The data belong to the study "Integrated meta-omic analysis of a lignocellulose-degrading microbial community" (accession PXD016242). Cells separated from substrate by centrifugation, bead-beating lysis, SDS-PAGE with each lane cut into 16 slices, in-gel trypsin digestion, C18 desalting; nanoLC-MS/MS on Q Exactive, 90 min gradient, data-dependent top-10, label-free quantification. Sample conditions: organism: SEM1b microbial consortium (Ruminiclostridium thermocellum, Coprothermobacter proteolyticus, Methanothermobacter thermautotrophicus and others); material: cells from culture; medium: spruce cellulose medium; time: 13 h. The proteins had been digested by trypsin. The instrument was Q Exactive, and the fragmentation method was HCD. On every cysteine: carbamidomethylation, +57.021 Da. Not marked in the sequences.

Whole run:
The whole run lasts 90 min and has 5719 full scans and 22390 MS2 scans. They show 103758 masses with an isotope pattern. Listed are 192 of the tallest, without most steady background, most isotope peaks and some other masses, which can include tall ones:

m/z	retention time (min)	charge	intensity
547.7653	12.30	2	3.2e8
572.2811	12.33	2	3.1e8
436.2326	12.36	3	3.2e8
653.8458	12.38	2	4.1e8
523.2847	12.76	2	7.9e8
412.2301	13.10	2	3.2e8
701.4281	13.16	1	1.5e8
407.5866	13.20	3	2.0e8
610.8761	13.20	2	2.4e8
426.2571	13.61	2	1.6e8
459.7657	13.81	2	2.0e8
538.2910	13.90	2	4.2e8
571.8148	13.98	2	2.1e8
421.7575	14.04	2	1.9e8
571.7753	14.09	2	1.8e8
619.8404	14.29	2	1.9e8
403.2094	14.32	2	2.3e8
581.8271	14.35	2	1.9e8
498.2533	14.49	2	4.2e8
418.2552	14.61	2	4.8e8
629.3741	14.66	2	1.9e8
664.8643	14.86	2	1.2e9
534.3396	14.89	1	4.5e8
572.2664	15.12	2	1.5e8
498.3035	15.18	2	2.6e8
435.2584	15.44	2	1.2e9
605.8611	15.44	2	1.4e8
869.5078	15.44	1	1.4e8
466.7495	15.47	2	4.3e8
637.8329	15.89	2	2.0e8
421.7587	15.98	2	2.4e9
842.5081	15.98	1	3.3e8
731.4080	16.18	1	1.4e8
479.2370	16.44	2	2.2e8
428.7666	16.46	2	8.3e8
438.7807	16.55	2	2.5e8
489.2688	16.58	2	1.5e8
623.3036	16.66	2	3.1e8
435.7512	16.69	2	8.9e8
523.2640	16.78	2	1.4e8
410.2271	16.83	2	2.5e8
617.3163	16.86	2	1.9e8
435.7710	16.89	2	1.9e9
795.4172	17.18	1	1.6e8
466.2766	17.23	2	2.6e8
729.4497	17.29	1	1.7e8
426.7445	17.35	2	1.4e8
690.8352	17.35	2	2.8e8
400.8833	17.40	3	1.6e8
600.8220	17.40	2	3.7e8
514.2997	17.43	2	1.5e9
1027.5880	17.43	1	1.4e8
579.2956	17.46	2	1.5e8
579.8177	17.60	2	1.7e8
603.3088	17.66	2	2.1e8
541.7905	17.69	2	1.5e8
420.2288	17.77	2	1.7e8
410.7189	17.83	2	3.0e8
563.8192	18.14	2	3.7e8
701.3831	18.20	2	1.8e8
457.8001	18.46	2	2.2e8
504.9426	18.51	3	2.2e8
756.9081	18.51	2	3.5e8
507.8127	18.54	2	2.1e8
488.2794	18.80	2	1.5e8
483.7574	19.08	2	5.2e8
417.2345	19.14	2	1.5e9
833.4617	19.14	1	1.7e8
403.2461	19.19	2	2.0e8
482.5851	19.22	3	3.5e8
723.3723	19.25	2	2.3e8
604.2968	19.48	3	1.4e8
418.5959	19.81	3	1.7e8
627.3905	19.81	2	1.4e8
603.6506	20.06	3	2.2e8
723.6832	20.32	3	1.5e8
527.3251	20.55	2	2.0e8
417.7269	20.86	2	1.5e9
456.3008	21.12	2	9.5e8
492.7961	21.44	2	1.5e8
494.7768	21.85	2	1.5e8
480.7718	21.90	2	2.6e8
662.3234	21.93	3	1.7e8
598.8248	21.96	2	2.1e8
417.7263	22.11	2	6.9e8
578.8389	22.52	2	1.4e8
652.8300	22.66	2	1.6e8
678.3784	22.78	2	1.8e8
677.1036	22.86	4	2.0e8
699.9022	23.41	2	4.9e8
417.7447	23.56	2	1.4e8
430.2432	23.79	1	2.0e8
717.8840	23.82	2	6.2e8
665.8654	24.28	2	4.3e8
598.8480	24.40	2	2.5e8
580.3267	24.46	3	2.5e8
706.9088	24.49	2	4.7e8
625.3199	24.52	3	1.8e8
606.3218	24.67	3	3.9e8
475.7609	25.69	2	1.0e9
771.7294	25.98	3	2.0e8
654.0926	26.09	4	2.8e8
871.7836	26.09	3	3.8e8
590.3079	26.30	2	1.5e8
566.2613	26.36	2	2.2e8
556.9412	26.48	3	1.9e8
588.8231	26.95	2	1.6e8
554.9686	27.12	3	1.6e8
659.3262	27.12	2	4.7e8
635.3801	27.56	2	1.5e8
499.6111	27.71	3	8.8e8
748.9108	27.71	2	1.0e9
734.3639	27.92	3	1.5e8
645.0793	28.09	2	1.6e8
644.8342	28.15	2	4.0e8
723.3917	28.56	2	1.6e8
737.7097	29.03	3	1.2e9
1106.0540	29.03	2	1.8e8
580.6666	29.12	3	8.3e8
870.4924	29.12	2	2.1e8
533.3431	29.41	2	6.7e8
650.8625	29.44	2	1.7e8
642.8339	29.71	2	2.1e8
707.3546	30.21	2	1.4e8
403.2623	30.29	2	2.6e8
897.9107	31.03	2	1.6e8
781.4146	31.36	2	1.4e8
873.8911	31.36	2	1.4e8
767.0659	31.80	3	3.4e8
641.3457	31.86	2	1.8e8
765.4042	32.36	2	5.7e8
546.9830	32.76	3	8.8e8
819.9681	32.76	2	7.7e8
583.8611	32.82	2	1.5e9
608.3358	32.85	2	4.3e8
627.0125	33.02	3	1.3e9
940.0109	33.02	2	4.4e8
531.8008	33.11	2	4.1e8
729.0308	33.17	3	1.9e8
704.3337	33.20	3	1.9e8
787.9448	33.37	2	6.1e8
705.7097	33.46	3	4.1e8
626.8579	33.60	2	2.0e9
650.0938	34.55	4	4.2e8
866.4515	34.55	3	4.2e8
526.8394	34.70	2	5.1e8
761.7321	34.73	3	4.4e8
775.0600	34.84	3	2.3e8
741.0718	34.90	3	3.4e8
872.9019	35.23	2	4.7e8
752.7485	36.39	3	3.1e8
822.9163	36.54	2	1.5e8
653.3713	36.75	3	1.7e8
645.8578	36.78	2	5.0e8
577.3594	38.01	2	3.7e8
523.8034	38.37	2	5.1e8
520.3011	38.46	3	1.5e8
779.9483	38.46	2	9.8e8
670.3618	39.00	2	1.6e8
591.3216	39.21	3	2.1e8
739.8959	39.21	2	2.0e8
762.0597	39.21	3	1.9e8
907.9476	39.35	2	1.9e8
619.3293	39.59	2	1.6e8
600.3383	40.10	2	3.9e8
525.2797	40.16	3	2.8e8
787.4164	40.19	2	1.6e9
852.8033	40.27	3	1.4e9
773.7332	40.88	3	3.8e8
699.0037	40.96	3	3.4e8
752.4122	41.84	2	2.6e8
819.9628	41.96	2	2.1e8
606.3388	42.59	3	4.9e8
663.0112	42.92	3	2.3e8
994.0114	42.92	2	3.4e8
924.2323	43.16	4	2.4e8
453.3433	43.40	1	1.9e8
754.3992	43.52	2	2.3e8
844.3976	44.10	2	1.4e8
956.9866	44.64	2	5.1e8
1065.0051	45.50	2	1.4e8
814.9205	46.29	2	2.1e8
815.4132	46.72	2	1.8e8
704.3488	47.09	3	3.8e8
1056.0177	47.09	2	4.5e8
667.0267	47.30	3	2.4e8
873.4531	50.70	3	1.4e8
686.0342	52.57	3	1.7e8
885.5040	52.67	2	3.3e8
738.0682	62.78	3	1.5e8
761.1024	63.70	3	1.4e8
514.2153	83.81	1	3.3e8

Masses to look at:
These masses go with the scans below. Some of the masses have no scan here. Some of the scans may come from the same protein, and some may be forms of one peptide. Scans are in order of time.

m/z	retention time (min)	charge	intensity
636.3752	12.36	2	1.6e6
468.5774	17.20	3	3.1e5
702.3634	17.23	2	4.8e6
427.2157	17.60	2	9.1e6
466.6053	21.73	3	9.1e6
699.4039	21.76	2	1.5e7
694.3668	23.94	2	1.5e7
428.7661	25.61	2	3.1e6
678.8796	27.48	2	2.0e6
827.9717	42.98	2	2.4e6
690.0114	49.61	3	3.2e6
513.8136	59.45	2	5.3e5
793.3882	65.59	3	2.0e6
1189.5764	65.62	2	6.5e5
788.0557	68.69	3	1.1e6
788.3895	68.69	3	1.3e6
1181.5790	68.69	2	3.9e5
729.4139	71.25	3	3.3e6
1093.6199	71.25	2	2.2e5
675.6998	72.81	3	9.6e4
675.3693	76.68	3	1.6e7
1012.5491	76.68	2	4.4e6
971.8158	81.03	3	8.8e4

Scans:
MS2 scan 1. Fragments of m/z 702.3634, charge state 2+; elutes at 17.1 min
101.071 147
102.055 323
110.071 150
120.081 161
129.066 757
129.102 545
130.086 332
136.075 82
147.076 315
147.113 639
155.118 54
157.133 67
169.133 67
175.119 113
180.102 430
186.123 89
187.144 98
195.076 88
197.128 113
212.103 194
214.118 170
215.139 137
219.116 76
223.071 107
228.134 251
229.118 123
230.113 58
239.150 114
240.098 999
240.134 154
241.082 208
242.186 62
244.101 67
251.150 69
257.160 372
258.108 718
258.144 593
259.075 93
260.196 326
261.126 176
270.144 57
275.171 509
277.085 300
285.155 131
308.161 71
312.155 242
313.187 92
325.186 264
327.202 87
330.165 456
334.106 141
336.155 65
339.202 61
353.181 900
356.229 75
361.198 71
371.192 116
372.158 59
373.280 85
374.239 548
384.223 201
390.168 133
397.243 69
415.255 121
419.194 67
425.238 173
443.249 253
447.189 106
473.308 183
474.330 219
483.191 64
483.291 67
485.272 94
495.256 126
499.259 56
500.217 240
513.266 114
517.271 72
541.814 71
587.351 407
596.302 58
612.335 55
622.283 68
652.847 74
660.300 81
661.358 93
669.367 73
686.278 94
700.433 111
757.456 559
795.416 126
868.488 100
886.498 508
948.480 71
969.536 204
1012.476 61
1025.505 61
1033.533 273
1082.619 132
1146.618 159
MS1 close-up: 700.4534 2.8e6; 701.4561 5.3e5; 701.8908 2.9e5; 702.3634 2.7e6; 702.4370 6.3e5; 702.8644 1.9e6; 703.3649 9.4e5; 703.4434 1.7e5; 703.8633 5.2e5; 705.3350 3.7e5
Fragment assignments: 147.113 = y1, 275.171 = y2, 374.239 = y3, 473.308 = y4, 587.351 = y5, 700.433 = y6, 757.456 = y7, 886.498 = y8, 1033.533 = y9, 517.271 = y9²⁺, 1146.618 = y10, 258.108 = b2, 371.192 = b3, 129.102 = y1-H2O, 130.086 = y1-NH3, 257.160 = y2-H2O, 258.144 = y2-NH3, 356.229 = y3-H2O, 868.488 = y8-H2O, 969.536 = y9-CH4SO, 485.272 = y9-CH4SO²⁺, 1082.619 = y10-CH4SO, 240.098 = b2-H2O, 241.082 = b2-NH3, 353.181 = b3-H2O, 500.217 = b4-H2O, 686.278 = b6-H2O, 1012.476 = b9-H2O, 102.055 = a1, 230.113 = a2, 186.123 = NV-CO internal, 214.118 = NV internal, 228.134 = IN internal, 259.075 = M[Oxidation]E-H2O internal, 261.126 = LM[Oxidation] internal, 277.085 = M[Oxidation]E internal, 285.155 = GIN internal, 313.187 = NVV internal, 327.202 = INV internal, 334.106 = M[Oxidation]EG internal, 372.158 = LM[Oxidation]E-H2O internal, 384.223 = GINV internal, 390.168 = LM[Oxidation]E internal, 447.189 = LM[Oxidation]EG internal, 101.071 = imm Q
Ranking:
1. EQLM[Oxidation]EGINVVQK, 0.99

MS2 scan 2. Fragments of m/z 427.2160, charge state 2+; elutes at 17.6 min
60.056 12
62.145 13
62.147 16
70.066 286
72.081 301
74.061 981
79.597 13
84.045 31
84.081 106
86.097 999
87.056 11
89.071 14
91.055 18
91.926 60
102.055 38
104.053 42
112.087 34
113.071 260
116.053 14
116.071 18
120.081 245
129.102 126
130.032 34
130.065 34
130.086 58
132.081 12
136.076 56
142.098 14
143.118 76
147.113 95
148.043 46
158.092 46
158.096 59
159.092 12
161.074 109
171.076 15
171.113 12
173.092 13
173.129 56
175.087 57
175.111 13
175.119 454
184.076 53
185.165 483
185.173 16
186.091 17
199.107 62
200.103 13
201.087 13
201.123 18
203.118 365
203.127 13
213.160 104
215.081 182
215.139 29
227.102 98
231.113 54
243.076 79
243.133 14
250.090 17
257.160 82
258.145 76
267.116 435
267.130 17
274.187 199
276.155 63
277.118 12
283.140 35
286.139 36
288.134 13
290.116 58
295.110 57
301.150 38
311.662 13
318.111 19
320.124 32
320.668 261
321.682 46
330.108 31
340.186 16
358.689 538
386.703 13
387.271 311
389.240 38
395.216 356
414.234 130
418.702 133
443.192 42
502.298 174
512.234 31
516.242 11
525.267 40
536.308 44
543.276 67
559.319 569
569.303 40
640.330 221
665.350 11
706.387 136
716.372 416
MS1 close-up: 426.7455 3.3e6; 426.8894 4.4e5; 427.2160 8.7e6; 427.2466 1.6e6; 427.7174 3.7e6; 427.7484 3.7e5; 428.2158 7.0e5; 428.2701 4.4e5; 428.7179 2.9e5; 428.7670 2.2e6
Fragment assignments: 175.119 = y1, 274.187 = y2, 387.271 = y3, 502.298 = y4, 559.319 = y5, 706.387 = y6, 295.110 = b2, 158.092 = y1-NH3, 257.160 = y2-NH3, 231.113 = b2-CH4SO, 288.134 = b3-CH4SO, 516.242 = b5-CH4SO, 267.116 = a2, 395.216 = p-CH4SO²⁺, 418.702 = p-NH3²⁺, 286.139 = GDI internal, 320.124 = FGD internal, 72.081 = imm V, 86.097 = imm L/I, 104.053 = imm M, 112.087 = imm R-NH3, 120.081 = imm F
Ranking:
1. M[Oxidation]FGDIVR, 0.99

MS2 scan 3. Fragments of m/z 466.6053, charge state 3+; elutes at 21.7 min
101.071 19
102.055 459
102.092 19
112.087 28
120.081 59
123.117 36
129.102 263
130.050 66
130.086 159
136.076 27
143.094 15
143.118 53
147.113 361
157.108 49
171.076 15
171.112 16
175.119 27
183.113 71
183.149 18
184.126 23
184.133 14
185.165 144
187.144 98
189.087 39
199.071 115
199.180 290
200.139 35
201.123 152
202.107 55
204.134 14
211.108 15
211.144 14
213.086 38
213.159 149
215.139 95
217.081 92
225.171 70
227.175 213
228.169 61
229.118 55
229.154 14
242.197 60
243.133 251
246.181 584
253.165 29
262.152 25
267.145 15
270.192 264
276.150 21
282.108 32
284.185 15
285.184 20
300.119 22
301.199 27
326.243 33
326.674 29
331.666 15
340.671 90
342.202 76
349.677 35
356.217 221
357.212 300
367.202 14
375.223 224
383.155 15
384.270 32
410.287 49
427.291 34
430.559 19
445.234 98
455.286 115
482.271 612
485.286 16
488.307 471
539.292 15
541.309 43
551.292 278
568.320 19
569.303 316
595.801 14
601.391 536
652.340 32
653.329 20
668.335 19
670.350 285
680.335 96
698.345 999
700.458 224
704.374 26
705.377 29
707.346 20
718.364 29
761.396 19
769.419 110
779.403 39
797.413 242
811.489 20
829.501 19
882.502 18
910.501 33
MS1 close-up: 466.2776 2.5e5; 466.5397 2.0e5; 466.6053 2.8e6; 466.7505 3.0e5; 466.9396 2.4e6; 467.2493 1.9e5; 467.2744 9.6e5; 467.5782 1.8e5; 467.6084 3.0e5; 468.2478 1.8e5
Fragment assignments: 147.113 = y1, 246.181 = y2, 375.223 = y3, 488.307 = y4, 601.391 = y5, 301.199 = y5²⁺, 700.458 = y6, 829.501 = y7, 270.192 = b2, 184.126 = b3²⁺, 482.271 = b4, 569.303 = b5, 698.345 = b6, 349.677 = b6²⁺, 797.413 = b7, 910.501 = b8, 129.102 = y1-H2O, 130.086 = y1-NH3, 228.169 = y2-H2O, 229.154 = y2-NH3, 357.212 = y3-H2O, 811.489 = y7-H2O, 253.165 = b2-NH3, 175.119 = b3-H2O²⁺, 551.292 = b5-H2O, 276.150 = b5-H2O²⁺, 680.335 = b6-H2O, 340.671 = b6-H2O²⁺, 779.403 = b7-H2O, 242.197 = a2, 541.309 = a5, 670.350 = a6, 769.419 = a7, 882.502 = a8, 183.149 = LP-CO internal, 185.165 = VL-CO internal, 189.087 = SE-CO internal, 199.071 = SE-H2O internal, 199.180 = LI-CO internal, 201.123 = EV-CO internal, 211.108 = EV-H2O internal, 211.144 = LP internal, 213.086 = PD internal, 213.159 = VL internal, 215.139 = IE-CO internal, 217.081 = SE internal, 227.175 = LI internal, 229.118 = EV internal, 243.133 = IE internal, 282.108 = PDS-H2O internal, 300.119 = PDS internal, 326.243 = VLI internal, 342.202 = EVL internal, 356.217 = LIE internal, 455.286 = EVLI internal, 102.055 = imm E, 112.087 = imm R-NH3
Ranking:
1. RLPDSEVLIEVK, 0.99

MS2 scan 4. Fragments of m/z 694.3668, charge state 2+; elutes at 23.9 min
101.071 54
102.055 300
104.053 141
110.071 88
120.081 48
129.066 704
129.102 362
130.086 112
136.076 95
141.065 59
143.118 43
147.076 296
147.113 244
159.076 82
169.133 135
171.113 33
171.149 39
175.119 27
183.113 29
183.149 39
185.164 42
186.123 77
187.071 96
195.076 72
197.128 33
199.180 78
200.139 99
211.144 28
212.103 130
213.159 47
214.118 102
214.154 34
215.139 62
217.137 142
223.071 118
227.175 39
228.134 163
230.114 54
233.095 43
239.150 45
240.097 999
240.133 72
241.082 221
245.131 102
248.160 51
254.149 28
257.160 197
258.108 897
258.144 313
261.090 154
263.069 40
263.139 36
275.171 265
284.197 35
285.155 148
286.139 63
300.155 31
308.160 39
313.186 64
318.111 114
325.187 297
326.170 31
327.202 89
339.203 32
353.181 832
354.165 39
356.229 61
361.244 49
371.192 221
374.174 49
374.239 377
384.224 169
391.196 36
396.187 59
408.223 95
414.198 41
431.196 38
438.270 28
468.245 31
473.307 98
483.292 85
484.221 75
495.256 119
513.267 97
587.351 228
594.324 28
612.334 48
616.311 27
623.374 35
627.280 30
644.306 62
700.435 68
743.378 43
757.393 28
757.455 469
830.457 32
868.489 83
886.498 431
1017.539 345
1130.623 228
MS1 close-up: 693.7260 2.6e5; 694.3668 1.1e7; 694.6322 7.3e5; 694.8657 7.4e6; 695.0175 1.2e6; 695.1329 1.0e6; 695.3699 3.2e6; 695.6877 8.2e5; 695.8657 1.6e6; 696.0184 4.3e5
Against scan 1, this peptide measures about 15.99 Da lighter. Recurring here: scan 1's y1, y2, y3, y4, y5, y6, y7 and y8. Shifted by that mass: scan 1's y9 to 1017.539, y10 to 1130.623.
Fragment assignments: 147.113 = y1, 275.171 = y2, 374.239 = y3, 473.307 = y4, 587.351 = y5, 700.435 = y6, 757.455 = y7, 886.498 = y8, 1017.539 = y9, 1130.623 = y10, 258.108 = b2, 371.192 = b3, 129.102 = y1-H2O, 130.086 = y1-NH3, 257.160 = y2-H2O, 258.144 = y2-NH3, 356.229 = y3-H2O, 868.489 = y8-H2O, 240.097 = b2-H2O, 241.082 = b2-NH3, 353.181 = b3-H2O, 354.165 = b3-NH3, 484.221 = b4-H2O, 102.055 = a1, 230.114 = a2, 143.118 = GI-CO internal, 159.076 = EG-CO internal, 171.113 = GI internal, 186.123 = NV-CO internal, 187.071 = EG internal, 200.139 = IN-CO internal, 214.118 = NV internal, 217.137 = LM-CO internal, 228.134 = IN internal, 233.095 = ME-CO internal, 245.131 = LM internal, 261.090 = ME internal, 285.155 = GIN internal, 300.155 = EGI internal, 313.186 = NVV internal, 318.111 = MEG internal, 327.202 = INV internal, 374.174 = LME internal, 384.224 = GINV internal, 414.198 = EGIN internal, 431.196 = LMEG internal, 101.071 = imm Q, 104.053 = imm M
Ranking:
1. EQLMEGINVVQK, 0.99

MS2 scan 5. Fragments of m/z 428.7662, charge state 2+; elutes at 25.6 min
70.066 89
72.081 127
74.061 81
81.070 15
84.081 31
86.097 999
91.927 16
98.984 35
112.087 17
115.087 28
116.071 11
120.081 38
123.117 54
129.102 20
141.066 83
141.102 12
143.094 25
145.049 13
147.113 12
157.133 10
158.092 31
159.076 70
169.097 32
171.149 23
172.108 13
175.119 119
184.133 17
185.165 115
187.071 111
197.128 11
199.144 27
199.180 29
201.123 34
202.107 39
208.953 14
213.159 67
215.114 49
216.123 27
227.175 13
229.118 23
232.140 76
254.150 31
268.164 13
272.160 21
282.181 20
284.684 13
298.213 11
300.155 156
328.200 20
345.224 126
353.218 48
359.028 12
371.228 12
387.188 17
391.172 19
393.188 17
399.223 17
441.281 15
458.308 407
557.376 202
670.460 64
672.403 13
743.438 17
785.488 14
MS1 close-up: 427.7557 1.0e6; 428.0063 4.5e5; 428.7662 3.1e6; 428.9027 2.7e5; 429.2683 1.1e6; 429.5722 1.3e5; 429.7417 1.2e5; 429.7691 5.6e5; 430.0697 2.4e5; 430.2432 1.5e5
Fragment assignments: 175.119 = y1, 232.140 = y2, 345.224 = y3, 458.308 = y4, 557.376 = y5, 670.460 = y6, 785.488 = y7, 187.071 = b2, 300.155 = b3, 399.223 = b4, 158.092 = y1-NH3, 215.114 = y2-NH3, 328.200 = y3-NH3, 441.281 = y4-NH3, 159.076 = a2, 272.160 = a3, 371.228 = a4, 185.165 = LV-CO internal, 199.180 = LL-CO internal, 201.123 = DL-CO internal, 213.159 = LV internal, 227.175 = LL internal, 229.118 = DL internal, 72.081 = imm V, 86.097 = imm L/I, 112.087 = imm R-NH3
Ranking:
1. ADLVLLGR, 0.99

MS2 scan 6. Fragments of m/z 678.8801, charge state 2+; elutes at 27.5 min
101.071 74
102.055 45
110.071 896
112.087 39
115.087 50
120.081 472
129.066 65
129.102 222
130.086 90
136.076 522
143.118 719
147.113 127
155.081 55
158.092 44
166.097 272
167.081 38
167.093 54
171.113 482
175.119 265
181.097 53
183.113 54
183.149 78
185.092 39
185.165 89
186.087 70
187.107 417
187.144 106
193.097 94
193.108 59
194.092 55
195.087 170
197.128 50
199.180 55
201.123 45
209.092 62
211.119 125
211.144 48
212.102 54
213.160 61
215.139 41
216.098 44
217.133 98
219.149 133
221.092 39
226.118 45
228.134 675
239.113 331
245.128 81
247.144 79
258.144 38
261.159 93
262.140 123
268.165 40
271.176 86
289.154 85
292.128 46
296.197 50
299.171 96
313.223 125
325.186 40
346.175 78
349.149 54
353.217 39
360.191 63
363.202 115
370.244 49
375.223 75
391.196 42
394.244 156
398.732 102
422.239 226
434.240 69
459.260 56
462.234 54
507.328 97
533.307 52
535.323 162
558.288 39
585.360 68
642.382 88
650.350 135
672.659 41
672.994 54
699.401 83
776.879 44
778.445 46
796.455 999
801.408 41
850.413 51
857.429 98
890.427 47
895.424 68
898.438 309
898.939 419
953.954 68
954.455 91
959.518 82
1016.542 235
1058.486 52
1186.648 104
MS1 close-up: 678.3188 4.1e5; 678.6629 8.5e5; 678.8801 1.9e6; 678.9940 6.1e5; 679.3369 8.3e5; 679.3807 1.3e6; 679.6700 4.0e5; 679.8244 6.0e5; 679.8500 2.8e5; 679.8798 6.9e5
Fragment assignments: 147.113 = y1, 262.140 = y2, 375.223 = y3, 585.360 = y5, 642.382 = y6, 699.401 = y7, 796.455 = y8, 398.732 = y8²⁺, 959.518 = y9, 1016.542 = y10, 1186.648 = y12, 171.113 = b2, 228.134 = b3, 129.102 = y1-H2O, 130.086 = y1-NH3, 778.445 = y8-H2O, 143.118 = a2, 212.102 = PGG internal, 268.165 = GPI internal, 325.186 = GGPI internal, 391.196 = GLGY internal, 422.239 = PGGPI internal, 535.323 = PGGPII internal, 136.076 = imm Y
Ranking:
1. AVGLGYPGGPIIDK, 0.99

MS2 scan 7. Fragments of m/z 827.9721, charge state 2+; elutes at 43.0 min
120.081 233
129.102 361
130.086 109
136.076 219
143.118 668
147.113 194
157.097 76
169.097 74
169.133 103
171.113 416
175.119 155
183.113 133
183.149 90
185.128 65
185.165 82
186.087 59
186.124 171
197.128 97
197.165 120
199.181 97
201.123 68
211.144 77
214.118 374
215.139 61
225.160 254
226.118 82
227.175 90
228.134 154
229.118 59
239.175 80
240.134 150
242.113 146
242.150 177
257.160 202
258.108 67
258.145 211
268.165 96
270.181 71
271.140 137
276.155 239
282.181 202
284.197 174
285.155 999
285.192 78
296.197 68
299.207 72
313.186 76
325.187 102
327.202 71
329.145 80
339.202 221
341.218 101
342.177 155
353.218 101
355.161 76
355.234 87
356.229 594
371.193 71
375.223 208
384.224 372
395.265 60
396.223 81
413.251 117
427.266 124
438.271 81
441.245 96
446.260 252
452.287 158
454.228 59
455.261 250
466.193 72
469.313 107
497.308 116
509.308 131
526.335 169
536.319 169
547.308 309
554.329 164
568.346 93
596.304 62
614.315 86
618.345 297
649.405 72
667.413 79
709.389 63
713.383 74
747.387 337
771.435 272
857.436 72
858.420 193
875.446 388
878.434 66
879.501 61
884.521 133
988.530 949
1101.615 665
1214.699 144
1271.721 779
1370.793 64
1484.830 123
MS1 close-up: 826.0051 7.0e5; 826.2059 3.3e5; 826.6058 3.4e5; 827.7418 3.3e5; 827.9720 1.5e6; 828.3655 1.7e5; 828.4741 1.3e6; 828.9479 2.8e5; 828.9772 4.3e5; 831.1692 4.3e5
Fragment assignments: 147.113 = y1, 276.155 = y2, 375.223 = y3, 446.260 = y4, 547.308 = y5, 618.345 = y6, 747.387 = y7, 875.446 = y8, 988.530 = y9, 1101.615 = y10, 1214.699 = y11, 1271.721 = y12, 1370.793 = y13, 1484.830 = y15, 171.113 = b2, 228.134 = b3, 285.155 = b4, 384.224 = b5, 441.245 = b6, 554.329 = b7, 667.413 = b8, 129.102 = y1-H2O, 130.086 = y1-NH3, 258.145 = y2-H2O, 857.436 = y8-H2O, 858.420 = y8-NH3, 536.319 = b7-H2O, 649.405 = b8-H2O, 143.118 = a2, 257.160 = a4, 356.229 = a5, 413.251 = a6, 526.335 = a7, 157.097 = VG internal, 199.181 = LI-CO internal, 201.123 = VE-CO internal, 214.118 = VGG internal, 227.175 = LI internal, 229.118 = VE internal, 242.150 = LQ internal, 258.108 = QE internal, 270.181 = VGL internal, 271.140 = GGVG internal, 284.197 = GLI internal, 313.186 = VGGV internal, 327.202 = GVGL internal, 329.145 = QEA internal, 355.234 = ILQ internal, 371.193 = LQE internal
Ranking:
1. AVGGVGLILQEATAVEK, 0.99

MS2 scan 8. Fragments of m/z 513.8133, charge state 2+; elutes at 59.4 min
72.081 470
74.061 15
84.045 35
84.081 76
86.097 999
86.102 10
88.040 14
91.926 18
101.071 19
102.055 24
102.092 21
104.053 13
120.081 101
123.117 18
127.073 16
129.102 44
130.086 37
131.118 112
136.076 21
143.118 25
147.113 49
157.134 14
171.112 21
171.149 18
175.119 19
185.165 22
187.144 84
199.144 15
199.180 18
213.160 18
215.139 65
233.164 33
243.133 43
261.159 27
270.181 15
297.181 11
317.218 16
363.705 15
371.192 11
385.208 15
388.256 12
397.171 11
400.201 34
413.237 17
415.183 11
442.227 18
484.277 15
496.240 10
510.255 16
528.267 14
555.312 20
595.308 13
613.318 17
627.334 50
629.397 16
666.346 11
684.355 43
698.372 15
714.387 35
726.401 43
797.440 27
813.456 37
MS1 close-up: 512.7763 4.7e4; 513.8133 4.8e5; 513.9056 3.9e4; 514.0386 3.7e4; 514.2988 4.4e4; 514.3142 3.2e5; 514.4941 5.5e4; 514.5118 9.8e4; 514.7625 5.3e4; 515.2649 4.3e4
Fragment assignments: no assignments
Ranking: no peptide assigned

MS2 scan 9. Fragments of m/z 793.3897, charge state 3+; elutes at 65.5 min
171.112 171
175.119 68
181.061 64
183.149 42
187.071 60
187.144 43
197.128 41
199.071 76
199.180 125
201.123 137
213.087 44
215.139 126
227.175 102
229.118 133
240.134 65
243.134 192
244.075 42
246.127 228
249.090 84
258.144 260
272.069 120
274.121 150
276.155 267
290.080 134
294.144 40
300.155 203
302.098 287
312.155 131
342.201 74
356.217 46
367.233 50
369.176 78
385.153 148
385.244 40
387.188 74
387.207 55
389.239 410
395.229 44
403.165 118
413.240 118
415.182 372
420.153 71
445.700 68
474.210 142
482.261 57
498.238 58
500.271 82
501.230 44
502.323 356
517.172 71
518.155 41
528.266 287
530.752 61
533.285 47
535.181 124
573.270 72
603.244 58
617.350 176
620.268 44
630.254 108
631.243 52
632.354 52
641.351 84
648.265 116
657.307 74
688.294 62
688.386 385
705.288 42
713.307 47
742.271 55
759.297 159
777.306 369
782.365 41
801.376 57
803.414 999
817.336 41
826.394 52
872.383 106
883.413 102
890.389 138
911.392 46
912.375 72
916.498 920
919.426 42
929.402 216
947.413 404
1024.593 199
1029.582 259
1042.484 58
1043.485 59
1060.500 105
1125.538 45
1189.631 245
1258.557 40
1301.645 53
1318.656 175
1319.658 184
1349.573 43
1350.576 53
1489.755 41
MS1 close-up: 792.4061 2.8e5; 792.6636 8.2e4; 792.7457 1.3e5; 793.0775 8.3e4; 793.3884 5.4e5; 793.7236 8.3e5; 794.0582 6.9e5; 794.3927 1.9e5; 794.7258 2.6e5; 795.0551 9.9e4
Fragment assignments: 276.155 = y2, 389.239 = y3, 502.323 = y4, 617.350 = y5, 688.386 = y6, 803.414 = y7, 916.498 = y8, 1029.582 = y9, 1318.656 = y11, 249.090 = b2, 420.153 = b4, 535.181 = b5, 648.265 = b6, 777.306 = b7, 890.389 = b8, 947.413 = b9, 1060.500 = b10, 1349.573 = b12, 258.144 = y2-H2O, 517.172 = b5-H2O, 518.155 = b5-NH3, 630.254 = b6-H2O, 631.243 = b6-NH3, 713.307 = b7-CH4SO, 759.297 = b7-H2O, 826.394 = b8-CH4SO, 872.383 = b8-H2O, 883.413 = b9-CH4SO, 929.402 = b9-H2O, 1042.484 = b10-H2O, 1125.538 = b11-CH4SO, 620.268 = a6, 171.112 = LG internal, 187.071 = DA internal, 199.180 = LI-CO internal, 201.123 = DL-CO internal, 215.139 = LE-CO internal, 227.175 = LI internal, 229.118 = DL internal, 243.134 = LE internal, 246.127 = CL-CO internal, 272.069 = EC-H2O internal, 274.121 = CL internal, 290.080 = EC internal, 300.155 = ELG internal, 302.098 = DAD internal, 342.201 = LID internal, 356.217 = LEL internal, 385.153 = IEC-H2O internal, 387.207 = CLI internal, 403.165 = IEC internal, 413.240 = LELG internal, 415.182 = IDAD internal, 1043.485 = b10-H2O iso1, 1319.658 = y11 iso1, 1350.576 = b12 iso1
Ranking:
1. M[Oxidation]TGNDLELGIECLIDADILEK, 0.99

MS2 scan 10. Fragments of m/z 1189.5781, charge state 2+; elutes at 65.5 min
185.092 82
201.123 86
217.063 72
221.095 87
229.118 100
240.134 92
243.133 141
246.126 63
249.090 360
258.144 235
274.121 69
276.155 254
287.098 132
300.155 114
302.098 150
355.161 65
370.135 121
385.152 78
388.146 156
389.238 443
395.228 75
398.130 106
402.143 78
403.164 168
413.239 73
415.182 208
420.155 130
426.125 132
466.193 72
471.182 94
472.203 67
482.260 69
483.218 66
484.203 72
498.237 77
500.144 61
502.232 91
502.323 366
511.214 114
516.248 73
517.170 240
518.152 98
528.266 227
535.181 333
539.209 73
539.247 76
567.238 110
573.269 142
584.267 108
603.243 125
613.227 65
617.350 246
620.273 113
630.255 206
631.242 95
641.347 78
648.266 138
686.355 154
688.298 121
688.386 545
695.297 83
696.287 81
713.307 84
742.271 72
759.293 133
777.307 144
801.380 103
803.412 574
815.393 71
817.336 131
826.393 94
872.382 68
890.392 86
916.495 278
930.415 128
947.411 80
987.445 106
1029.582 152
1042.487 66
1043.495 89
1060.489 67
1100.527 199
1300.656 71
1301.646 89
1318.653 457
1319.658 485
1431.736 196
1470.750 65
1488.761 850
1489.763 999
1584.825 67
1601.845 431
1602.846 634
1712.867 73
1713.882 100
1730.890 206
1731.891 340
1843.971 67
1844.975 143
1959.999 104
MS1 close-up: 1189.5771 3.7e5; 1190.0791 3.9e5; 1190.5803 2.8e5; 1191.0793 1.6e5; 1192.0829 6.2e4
Same neutral mass as scan 9, at another charge and at about the same time. Recurring here: scan 9's y3, y4, y5, y6, y7, y8, y9 and y11.
Fragment assignments: 276.155 = y2, 389.238 = y3, 502.323 = y4, 617.350 = y5, 688.386 = y6, 803.412 = y7, 916.495 = y8, 1029.582 = y9, 1318.653 = y11, 1431.736 = y12, 1488.761 = y13, 1601.845 = y14, 1730.890 = y15, 1843.971 = y16, 249.090 = b2, 420.155 = b4, 535.181 = b5, 648.266 = b6, 777.307 = b7, 890.392 = b8, 947.411 = b9, 1060.489 = b10, 258.144 = y2-H2O, 1470.750 = y13-H2O, 1584.825 = y14-NH3, 1712.867 = y15-H2O, 185.092 = b2-CH4SO, 402.143 = b4-H2O, 471.182 = b5-CH4SO, 517.170 = b5-H2O, 518.152 = b5-NH3, 584.267 = b6-CH4SO, 630.255 = b6-H2O, 631.242 = b6-NH3, 713.307 = b7-CH4SO, 759.293 = b7-H2O, 826.393 = b8-CH4SO, 872.382 = b8-H2O, 1042.487 = b10-H2O, 221.095 = a2, 620.273 = a6, 201.123 = DL-CO internal, 229.118 = DL internal, 243.133 = LE internal, 246.126 = CL-CO internal, 274.121 = CL internal, 287.098 = GND internal, 300.155 = ELG internal, 302.098 = DAD internal, 385.152 = IEC-H2O internal, 388.146 = TGND internal, 403.164 = IEC internal, 413.239 = LELG internal, 415.182 = IDAD internal, 472.203 = NDLE internal, 502.232 = CLID internal, 516.248 = IECL internal, 1319.658 = y11 iso1, 1489.763 = y13 iso1, 1602.846 = y14 iso1, 1713.882 = y15-H2O iso1, 1731.891 = y15 iso1, 1844.975 = y16 iso1
Ranking:
1. M[Oxidation]TGNDLELGIECLIDADILEK, 0.99

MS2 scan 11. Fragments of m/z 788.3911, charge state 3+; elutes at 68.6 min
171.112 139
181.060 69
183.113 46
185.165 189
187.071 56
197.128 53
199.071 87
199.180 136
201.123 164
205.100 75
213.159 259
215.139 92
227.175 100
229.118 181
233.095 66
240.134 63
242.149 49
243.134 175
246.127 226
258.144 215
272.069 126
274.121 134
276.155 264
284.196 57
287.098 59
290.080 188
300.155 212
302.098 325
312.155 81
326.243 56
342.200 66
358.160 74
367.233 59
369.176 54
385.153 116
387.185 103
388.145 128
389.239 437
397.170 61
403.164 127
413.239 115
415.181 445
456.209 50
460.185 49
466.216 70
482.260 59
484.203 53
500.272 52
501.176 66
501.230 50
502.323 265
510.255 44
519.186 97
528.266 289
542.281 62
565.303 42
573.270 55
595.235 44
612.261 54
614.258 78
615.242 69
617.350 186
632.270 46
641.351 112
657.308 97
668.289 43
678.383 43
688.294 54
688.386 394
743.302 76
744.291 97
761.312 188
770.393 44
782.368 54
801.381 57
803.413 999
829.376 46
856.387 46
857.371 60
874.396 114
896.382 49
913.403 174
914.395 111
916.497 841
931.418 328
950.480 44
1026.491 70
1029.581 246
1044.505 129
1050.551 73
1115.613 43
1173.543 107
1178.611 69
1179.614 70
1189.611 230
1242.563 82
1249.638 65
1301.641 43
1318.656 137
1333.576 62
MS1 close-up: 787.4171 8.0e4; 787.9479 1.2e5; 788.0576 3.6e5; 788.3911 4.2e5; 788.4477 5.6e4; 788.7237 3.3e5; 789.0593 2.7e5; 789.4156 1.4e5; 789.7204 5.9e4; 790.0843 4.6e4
Fragment assignments: 276.155 = y2, 389.239 = y3, 502.323 = y4, 617.350 = y5, 688.386 = y6, 803.413 = y7, 916.497 = y8, 1029.581 = y9, 1189.611 = y10, 1318.656 = y11, 233.095 = b2, 519.186 = b5, 632.270 = b6, 761.312 = b7, 874.396 = b8, 931.418 = b9, 1044.505 = b10, 1173.543 = b11, 1333.576 = b12, 258.144 = y2-H2O, 501.176 = b5-H2O, 614.258 = b6-H2O, 615.242 = b6-NH3, 743.302 = b7-H2O, 744.291 = b7-NH3, 856.387 = b8-H2O, 857.371 = b8-NH3, 913.403 = b9-H2O, 914.395 = b9-NH3, 1026.491 = b10-H2O, 205.100 = a2, 171.112 = LG internal, 187.071 = DA internal, 199.180 = LI-CO internal, 201.123 = DL-CO internal, 215.139 = LE-CO internal, 227.175 = LI internal, 229.118 = DL internal, 243.134 = LE internal, 246.127 = CL-CO internal, 272.069 = EC-H2O internal, 274.121 = CL internal, 284.196 = LGI internal, 287.098 = GND internal, 290.080 = EC internal, 300.155 = ELG internal, 302.098 = DAD internal, 342.200 = LID internal, 358.160 = DLE internal, 385.153 = IEC-H2O internal, 388.145 = TGND internal, 403.164 = IEC internal, 413.239 = LELG internal, 415.181 = IDAD internal, 460.185 = GIEC internal
Ranking:
1. MTGNDLELGIECLIDADILEK with an M+1 precursor, 0.99

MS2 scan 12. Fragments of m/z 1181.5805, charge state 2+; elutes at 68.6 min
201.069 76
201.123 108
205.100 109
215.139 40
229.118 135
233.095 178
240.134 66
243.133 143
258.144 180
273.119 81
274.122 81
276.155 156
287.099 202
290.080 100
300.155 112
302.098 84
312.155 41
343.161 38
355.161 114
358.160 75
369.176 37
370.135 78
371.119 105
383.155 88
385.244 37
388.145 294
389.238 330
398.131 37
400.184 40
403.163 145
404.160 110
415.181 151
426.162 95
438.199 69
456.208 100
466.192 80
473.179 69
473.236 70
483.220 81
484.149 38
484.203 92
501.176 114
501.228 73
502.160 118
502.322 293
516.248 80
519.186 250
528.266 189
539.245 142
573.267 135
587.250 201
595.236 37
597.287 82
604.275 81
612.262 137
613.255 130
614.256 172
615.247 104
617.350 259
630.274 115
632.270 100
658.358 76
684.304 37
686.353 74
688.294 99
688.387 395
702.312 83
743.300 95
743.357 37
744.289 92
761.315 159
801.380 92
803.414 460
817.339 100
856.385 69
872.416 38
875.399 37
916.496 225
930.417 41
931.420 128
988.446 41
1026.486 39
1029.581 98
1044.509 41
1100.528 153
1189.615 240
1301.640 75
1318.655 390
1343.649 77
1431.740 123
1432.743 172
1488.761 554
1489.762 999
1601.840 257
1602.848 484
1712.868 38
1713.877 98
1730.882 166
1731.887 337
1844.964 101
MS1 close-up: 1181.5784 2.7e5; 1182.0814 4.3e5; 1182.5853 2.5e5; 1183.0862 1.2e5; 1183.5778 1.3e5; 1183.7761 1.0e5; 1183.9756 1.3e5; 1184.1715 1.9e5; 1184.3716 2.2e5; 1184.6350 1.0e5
Against scan 10, the neutral mass is about 16.00 Da lighter. Recurring here: scan 10's y7, y8, y9, y11, y12, y13, y14 and y15. Shifted by that mass: that scan's b2 to 233.095, b4 to 404.160, b5 to 519.186, b6 to 632.270, b7 to 761.315.
Fragment assignments: 276.155 = y2, 389.238 = y3, 502.322 = y4, 617.350 = y5, 688.387 = y6, 803.414 = y7, 916.496 = y8, 1029.581 = y9, 1189.615 = y10, 1318.655 = y11, 1431.740 = y12, 1488.761 = y13, 1601.840 = y14, 1730.882 = y15, 233.095 = b2, 404.160 = b4, 519.186 = b5, 632.270 = b6, 761.315 = b7, 931.420 = b9, 1044.509 = b10, 258.144 = y2-H2O, 1301.640 = y11-NH3, 1712.868 = y15-H2O, 501.176 = b5-H2O, 502.160 = b5-NH3, 614.256 = b6-H2O, 615.247 = b6-NH3, 743.300 = b7-H2O, 744.289 = b7-NH3, 856.385 = b8-H2O, 1026.486 = b10-H2O, 205.100 = a2, 604.275 = a6, 201.123 = DL-CO internal, 215.139 = LE-CO internal, 229.118 = DL internal, 243.133 = LE internal, 273.119 = TGN internal, 274.122 = CL internal, 287.099 = GND internal, 290.080 = EC internal, 300.155 = ELG internal, 302.098 = DAD internal, 343.161 = NDL internal, 358.160 = DLE internal, 388.145 = TGND internal, 400.184 = GNDL internal, 403.163 = IEC internal, 415.181 = IDAD internal, 516.248 = IECL internal, 1432.743 = y12 iso1, 1489.762 = y13 iso1, 1602.848 = y14 iso1, 1731.887 = y15 iso1
Ranking:
1. MTGNDLELGIECLIDADILEK, 0.99

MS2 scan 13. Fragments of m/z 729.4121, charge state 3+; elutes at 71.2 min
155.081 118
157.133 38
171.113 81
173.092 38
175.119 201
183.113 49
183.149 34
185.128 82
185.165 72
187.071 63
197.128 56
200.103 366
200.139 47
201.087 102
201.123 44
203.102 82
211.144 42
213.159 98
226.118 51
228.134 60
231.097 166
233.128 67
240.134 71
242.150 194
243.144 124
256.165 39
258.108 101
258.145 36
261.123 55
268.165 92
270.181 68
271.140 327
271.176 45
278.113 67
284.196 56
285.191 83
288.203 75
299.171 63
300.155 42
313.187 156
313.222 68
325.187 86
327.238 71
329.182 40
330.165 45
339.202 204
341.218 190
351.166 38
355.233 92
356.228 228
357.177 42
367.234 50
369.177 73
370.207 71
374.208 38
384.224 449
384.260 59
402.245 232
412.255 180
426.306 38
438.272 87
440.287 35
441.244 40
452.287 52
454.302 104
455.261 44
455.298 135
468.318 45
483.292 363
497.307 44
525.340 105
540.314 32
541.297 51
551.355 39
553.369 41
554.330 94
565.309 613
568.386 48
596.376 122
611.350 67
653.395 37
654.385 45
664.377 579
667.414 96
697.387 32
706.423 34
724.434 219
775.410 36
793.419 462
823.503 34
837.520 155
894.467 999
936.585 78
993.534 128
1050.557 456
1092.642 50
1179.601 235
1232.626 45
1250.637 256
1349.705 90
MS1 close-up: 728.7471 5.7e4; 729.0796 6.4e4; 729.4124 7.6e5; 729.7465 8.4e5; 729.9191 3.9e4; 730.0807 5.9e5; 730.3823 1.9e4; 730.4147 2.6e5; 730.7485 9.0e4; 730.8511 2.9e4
Fragment assignments: 175.119 = y1, 288.203 = y2, 402.245 = y3, 565.309 = y4, 664.377 = y5, 793.419 = y6, 894.467 = y7, 993.534 = y8, 1050.557 = y9, 1179.601 = y10, 1250.637 = y11, 1349.705 = y12, 200.103 = b3, 271.140 = b4, 384.224 = b5, 483.292 = b6, 596.376 = b7, 667.414 = b8, 724.434 = b9, 837.520 = b10, 936.585 = b11, 271.176 = y2-NH3, 775.410 = y6-H2O, 1232.626 = y11-H2O, 706.423 = b9-H2O, 243.144 = a4, 356.228 = a5, 455.298 = a6, 157.133 = AL-CO internal, 171.113 = GL internal, 173.092 = AE-CO internal, 183.113 = VT-H2O internal, 185.128 = AL internal, 185.165 = LV-CO internal, 187.071 = EG internal, 200.139 = NI-CO internal, 201.087 = AE internal, 201.123 = VT internal, 203.102 = TE-CO internal, 213.159 = LV internal, 228.134 = NI internal, 231.097 = TE internal, 240.134 = GVT-H2O internal, 242.150 = IAG internal, 256.165 = AAL internal, 258.108 = AEG internal, 258.145 = GVT internal, 270.181 = GLV internal, 278.113 = YN internal, 284.196 = ALV internal, 300.155 = VAE internal, 313.187 = GAAL internal, 330.165 = VTE internal, 341.218 = VIAG internal, 355.233 = AALV internal, 357.177 = VAEG internal
Ranking:
1. AGAALVIAGLVAEGVTEVYNIR, 0.99

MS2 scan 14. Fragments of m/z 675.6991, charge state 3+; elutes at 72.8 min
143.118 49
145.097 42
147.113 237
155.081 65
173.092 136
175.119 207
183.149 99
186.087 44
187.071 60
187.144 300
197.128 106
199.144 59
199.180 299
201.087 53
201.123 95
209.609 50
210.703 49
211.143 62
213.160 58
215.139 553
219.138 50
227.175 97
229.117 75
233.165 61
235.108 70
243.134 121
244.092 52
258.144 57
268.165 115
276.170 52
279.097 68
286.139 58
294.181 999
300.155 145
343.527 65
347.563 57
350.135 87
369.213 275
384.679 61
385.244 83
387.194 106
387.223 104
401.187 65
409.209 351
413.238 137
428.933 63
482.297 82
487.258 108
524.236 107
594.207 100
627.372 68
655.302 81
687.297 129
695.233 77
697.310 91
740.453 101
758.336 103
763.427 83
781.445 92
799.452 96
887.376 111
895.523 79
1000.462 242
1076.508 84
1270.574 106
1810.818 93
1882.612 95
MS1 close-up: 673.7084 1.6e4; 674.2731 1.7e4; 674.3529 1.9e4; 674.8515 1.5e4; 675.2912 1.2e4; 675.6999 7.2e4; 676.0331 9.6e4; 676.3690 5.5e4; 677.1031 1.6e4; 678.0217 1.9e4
Fragment assignments: 147.113 = y1, 294.181 = y2, 409.209 = y3, 524.236 = y4, 687.297 = y5, 758.336 = y6, 887.376 = y7, 1000.462 = y8, 173.092 = b2, 387.223 = b4, 799.452 = b8, 276.170 = y2-H2O, 155.081 = b2-H2O, 268.165 = b3-H2O, 369.213 = b4-H2O, 482.297 = b5-H2O, 781.445 = b8-H2O, 145.097 = a2, 300.155 = LEG internal, 350.135 = AYD internal, 413.238 = ILEG internal
Ranking:
1. ATLTILEGILLEAYDN[Deamidated]FK, 0.99

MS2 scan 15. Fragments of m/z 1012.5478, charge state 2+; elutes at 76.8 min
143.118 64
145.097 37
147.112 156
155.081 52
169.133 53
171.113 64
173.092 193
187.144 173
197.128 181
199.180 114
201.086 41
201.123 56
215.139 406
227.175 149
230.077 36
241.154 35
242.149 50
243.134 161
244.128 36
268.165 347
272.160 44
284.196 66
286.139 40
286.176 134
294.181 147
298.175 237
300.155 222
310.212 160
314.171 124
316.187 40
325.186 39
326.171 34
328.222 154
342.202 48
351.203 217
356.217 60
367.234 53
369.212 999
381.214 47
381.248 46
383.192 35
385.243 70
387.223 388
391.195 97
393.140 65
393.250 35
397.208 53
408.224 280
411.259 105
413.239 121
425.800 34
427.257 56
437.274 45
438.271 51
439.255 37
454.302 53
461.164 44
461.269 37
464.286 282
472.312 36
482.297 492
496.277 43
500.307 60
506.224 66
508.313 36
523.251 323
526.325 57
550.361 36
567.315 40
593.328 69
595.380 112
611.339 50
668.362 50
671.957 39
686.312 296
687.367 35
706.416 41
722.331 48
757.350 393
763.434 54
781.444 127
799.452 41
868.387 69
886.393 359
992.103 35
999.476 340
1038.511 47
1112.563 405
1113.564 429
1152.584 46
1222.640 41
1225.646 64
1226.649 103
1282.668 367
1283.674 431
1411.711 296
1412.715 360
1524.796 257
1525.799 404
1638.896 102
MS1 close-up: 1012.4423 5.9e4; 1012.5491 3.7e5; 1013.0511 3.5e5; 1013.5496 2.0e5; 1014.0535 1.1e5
Compared with scan 14, the neutral mass is about 0.99 Da lighter. The peaks in common include that scan's b2, b4, b8, y1 and y2. Shifted by that mass: scan 14's y3 to 408.224, y4 to 523.251, y5 to 686.312, y6 to 757.350, y7 to 886.393.
Fragment assignments: 147.112 = y1, 294.181 = y2, 408.224 = y3, 523.251 = y4, 686.312 = y5, 757.350 = y6, 886.393 = y7, 999.476 = y8, 1112.563 = y9, 1225.646 = y10, 1282.668 = y11, 1411.711 = y12, 1524.796 = y13, 173.092 = b2, 286.176 = b3, 387.223 = b4, 500.307 = b5, 799.452 = b8, 391.195 = y3-NH3, 506.224 = y4-NH3, 868.387 = y7-H2O, 155.081 = b2-H2O, 268.165 = b3-H2O, 369.212 = b4-H2O, 482.297 = b5-H2O, 595.380 = b6-H2O, 781.444 = b8-H2O, 145.097 = a2, 472.312 = a5, 143.118 = GI-CO internal, 171.113 = GI internal, 187.144 = TL-CO internal, 197.128 = TL-H2O internal, 199.180 = IL-CO internal, 201.086 = EA internal, 215.139 = TL internal, 227.175 = IL internal, 230.077 = DN internal, 243.134 = LE internal, 284.196 = GIL internal, 298.175 = TLT-H2O internal, 300.155 = LEG internal, 310.212 = LTI-H2O internal, 314.171 = LEA internal, 316.187 = TLT internal, 328.222 = LTI internal, 356.217 = ILE internal, 393.140 = YDN internal, 413.239 = ILEG internal, 427.257 = LLEA internal, 1113.564 = y9 iso1, 1283.674 = y11 iso1, 1412.715 = y12 iso1, 1525.799 = y13 iso1
Ranking:
1. ATLTILEGILLEAYDNFK, 0.99

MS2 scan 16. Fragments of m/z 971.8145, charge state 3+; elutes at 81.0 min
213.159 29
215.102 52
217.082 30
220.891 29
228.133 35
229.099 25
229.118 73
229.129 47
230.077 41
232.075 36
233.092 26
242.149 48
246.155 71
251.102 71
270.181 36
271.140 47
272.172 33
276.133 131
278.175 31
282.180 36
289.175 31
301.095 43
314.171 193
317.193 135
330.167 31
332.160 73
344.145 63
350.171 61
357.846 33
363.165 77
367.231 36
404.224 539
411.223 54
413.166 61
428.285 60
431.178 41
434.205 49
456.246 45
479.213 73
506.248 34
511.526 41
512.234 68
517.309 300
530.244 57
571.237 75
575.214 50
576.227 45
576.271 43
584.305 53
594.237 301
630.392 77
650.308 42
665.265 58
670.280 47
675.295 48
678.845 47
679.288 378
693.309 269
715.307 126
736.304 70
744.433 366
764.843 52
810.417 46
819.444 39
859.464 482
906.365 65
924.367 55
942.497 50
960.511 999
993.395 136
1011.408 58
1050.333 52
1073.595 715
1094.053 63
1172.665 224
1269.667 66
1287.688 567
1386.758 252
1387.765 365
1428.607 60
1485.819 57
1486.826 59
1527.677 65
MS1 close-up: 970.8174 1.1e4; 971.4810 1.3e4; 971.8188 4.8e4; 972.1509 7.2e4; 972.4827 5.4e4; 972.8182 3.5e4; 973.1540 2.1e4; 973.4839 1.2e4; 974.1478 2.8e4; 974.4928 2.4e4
Fragment assignments: 246.155 = y2, 317.193 = y3, 404.224 = y4, 517.309 = y5, 630.392 = y6, 744.433 = y7, 859.464 = y8, 960.511 = y9, 1073.595 = y10, 1172.665 = y11, 1287.688 = y12, 1386.758 = y13, 1485.819 = y14, 251.102 = b2, 350.171 = b3, 479.213 = b4, 594.237 = b5, 693.309 = b6, 924.367 = b8, 1011.408 = b9, 1428.607 = b13, 1527.677 = b14, 229.129 = y2-NH3, 942.497 = y9-H2O, 1269.667 = y12-H2O, 233.092 = b2-H2O, 332.160 = b3-H2O, 576.227 = b5-H2O, 675.295 = b6-H2O, 906.365 = b8-H2O, 993.395 = b9-H2O, 213.159 = VL internal, 215.102 = DV internal, 217.082 = TD internal, 228.133 = NL internal, 229.118 = VE internal, 230.077 = DN internal, 232.075 = CA internal, 242.149 = AAV internal, 270.181 = AVV internal, 271.140 = QAA internal, 276.133 = FQ internal, 314.171 = VVD internal, 330.167 = LTD internal, 344.145 = VED internal, 363.165 = SFQ internal, 431.178 = SVED internal, 434.205 = ASFQ internal, 456.246 = DNLI internal, 1387.765 = y13 iso1, 1486.826 = y14 iso1
Ranking:
1. YSVEDVCASFQAAVVDVLTDNLISAAR, 0.99

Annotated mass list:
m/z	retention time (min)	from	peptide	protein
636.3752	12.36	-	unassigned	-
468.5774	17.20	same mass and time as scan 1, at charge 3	EQLM[Oxidation]EGINVVQK	Beta sliding clamp (A3DHZ5)
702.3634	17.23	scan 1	EQLM[Oxidation]EGINVVQK	Beta sliding clamp (A3DHZ5)
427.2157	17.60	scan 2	M[Oxidation]FGDIVR	Beta sliding clamp (A3DHZ5)
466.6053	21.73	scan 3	RLPDSEVLIEVK	Beta sliding clamp (A3DHZ5)
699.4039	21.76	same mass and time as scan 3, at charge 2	RLPDSEVLIEVK	Beta sliding clamp (A3DHZ5)
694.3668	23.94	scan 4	EQLMEGINVVQK	Beta sliding clamp (A3DHZ5)
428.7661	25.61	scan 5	ADLVLLGR	nemA
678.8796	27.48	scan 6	AVGLGYPGGPIIDK	tsaD
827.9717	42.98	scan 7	AVGGVGLILQEATAVEK	nemA
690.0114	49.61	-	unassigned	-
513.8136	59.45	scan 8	unassigned	-
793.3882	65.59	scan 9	M[Oxidation]TGNDLELGIECLIDADILEK	Beta sliding clamp (A3DHZ5)
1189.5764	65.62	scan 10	M[Oxidation]TGNDLELGIECLIDADILEK	Beta sliding clamp (A3DHZ5)
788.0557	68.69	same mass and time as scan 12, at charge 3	MTGNDLELGIECLIDADILEK	Beta sliding clamp (A3DHZ5)
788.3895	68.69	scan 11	MTGNDLELGIECLIDADILEK with an M+1 precursor	Beta sliding clamp (A3DHZ5)
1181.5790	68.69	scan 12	MTGNDLELGIECLIDADILEK	Beta sliding clamp (A3DHZ5)
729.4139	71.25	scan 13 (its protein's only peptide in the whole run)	AGAALVIAGLVAEGVTEVYNIR	murA (rests on one peptide)
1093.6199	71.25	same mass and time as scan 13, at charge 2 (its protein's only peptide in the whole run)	AGAALVIAGLVAEGVTEVYNIR	murA (rests on one peptide)
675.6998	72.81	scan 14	ATLTILEGILLEAYDN[Deamidated]FK	Beta sliding clamp (A3DHZ5)
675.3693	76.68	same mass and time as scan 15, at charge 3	ATLTILEGILLEAYDNFK	Beta sliding clamp (A3DHZ5)
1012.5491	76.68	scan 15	ATLTILEGILLEAYDNFK	Beta sliding clamp (A3DHZ5)
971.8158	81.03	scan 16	YSVEDVCASFQAAVVDVLTDNLISAAR	tsaD

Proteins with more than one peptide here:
- Scans 1, 2, 3, 4, 9, 10, 11, 12, 14 and 15: 5 peptides of Beta sliding clamp (Cthe_2372, A3DHZ5, Acetivibrio thermocellus). These scans cover residues 8-19, 25-63 and 72-90 of its 366 residues.
- Scans 5 and 7: 2 peptides of NADH:flavin oxidoreductase, old yellow enzyme family (nemA, B5Y655, Coprothermobacter proteolyticus). These scans cover residues 47-63 and 301-308 of its 340 residues.
- Scans 6 and 16: 2 peptides of tRNA N6-adenosine threonylcarbamoyltransferase (tsaD, A3DJ13, Acetivibrio thermocellus). These scans cover residues 175-188 and 235-261 of its 339 residues.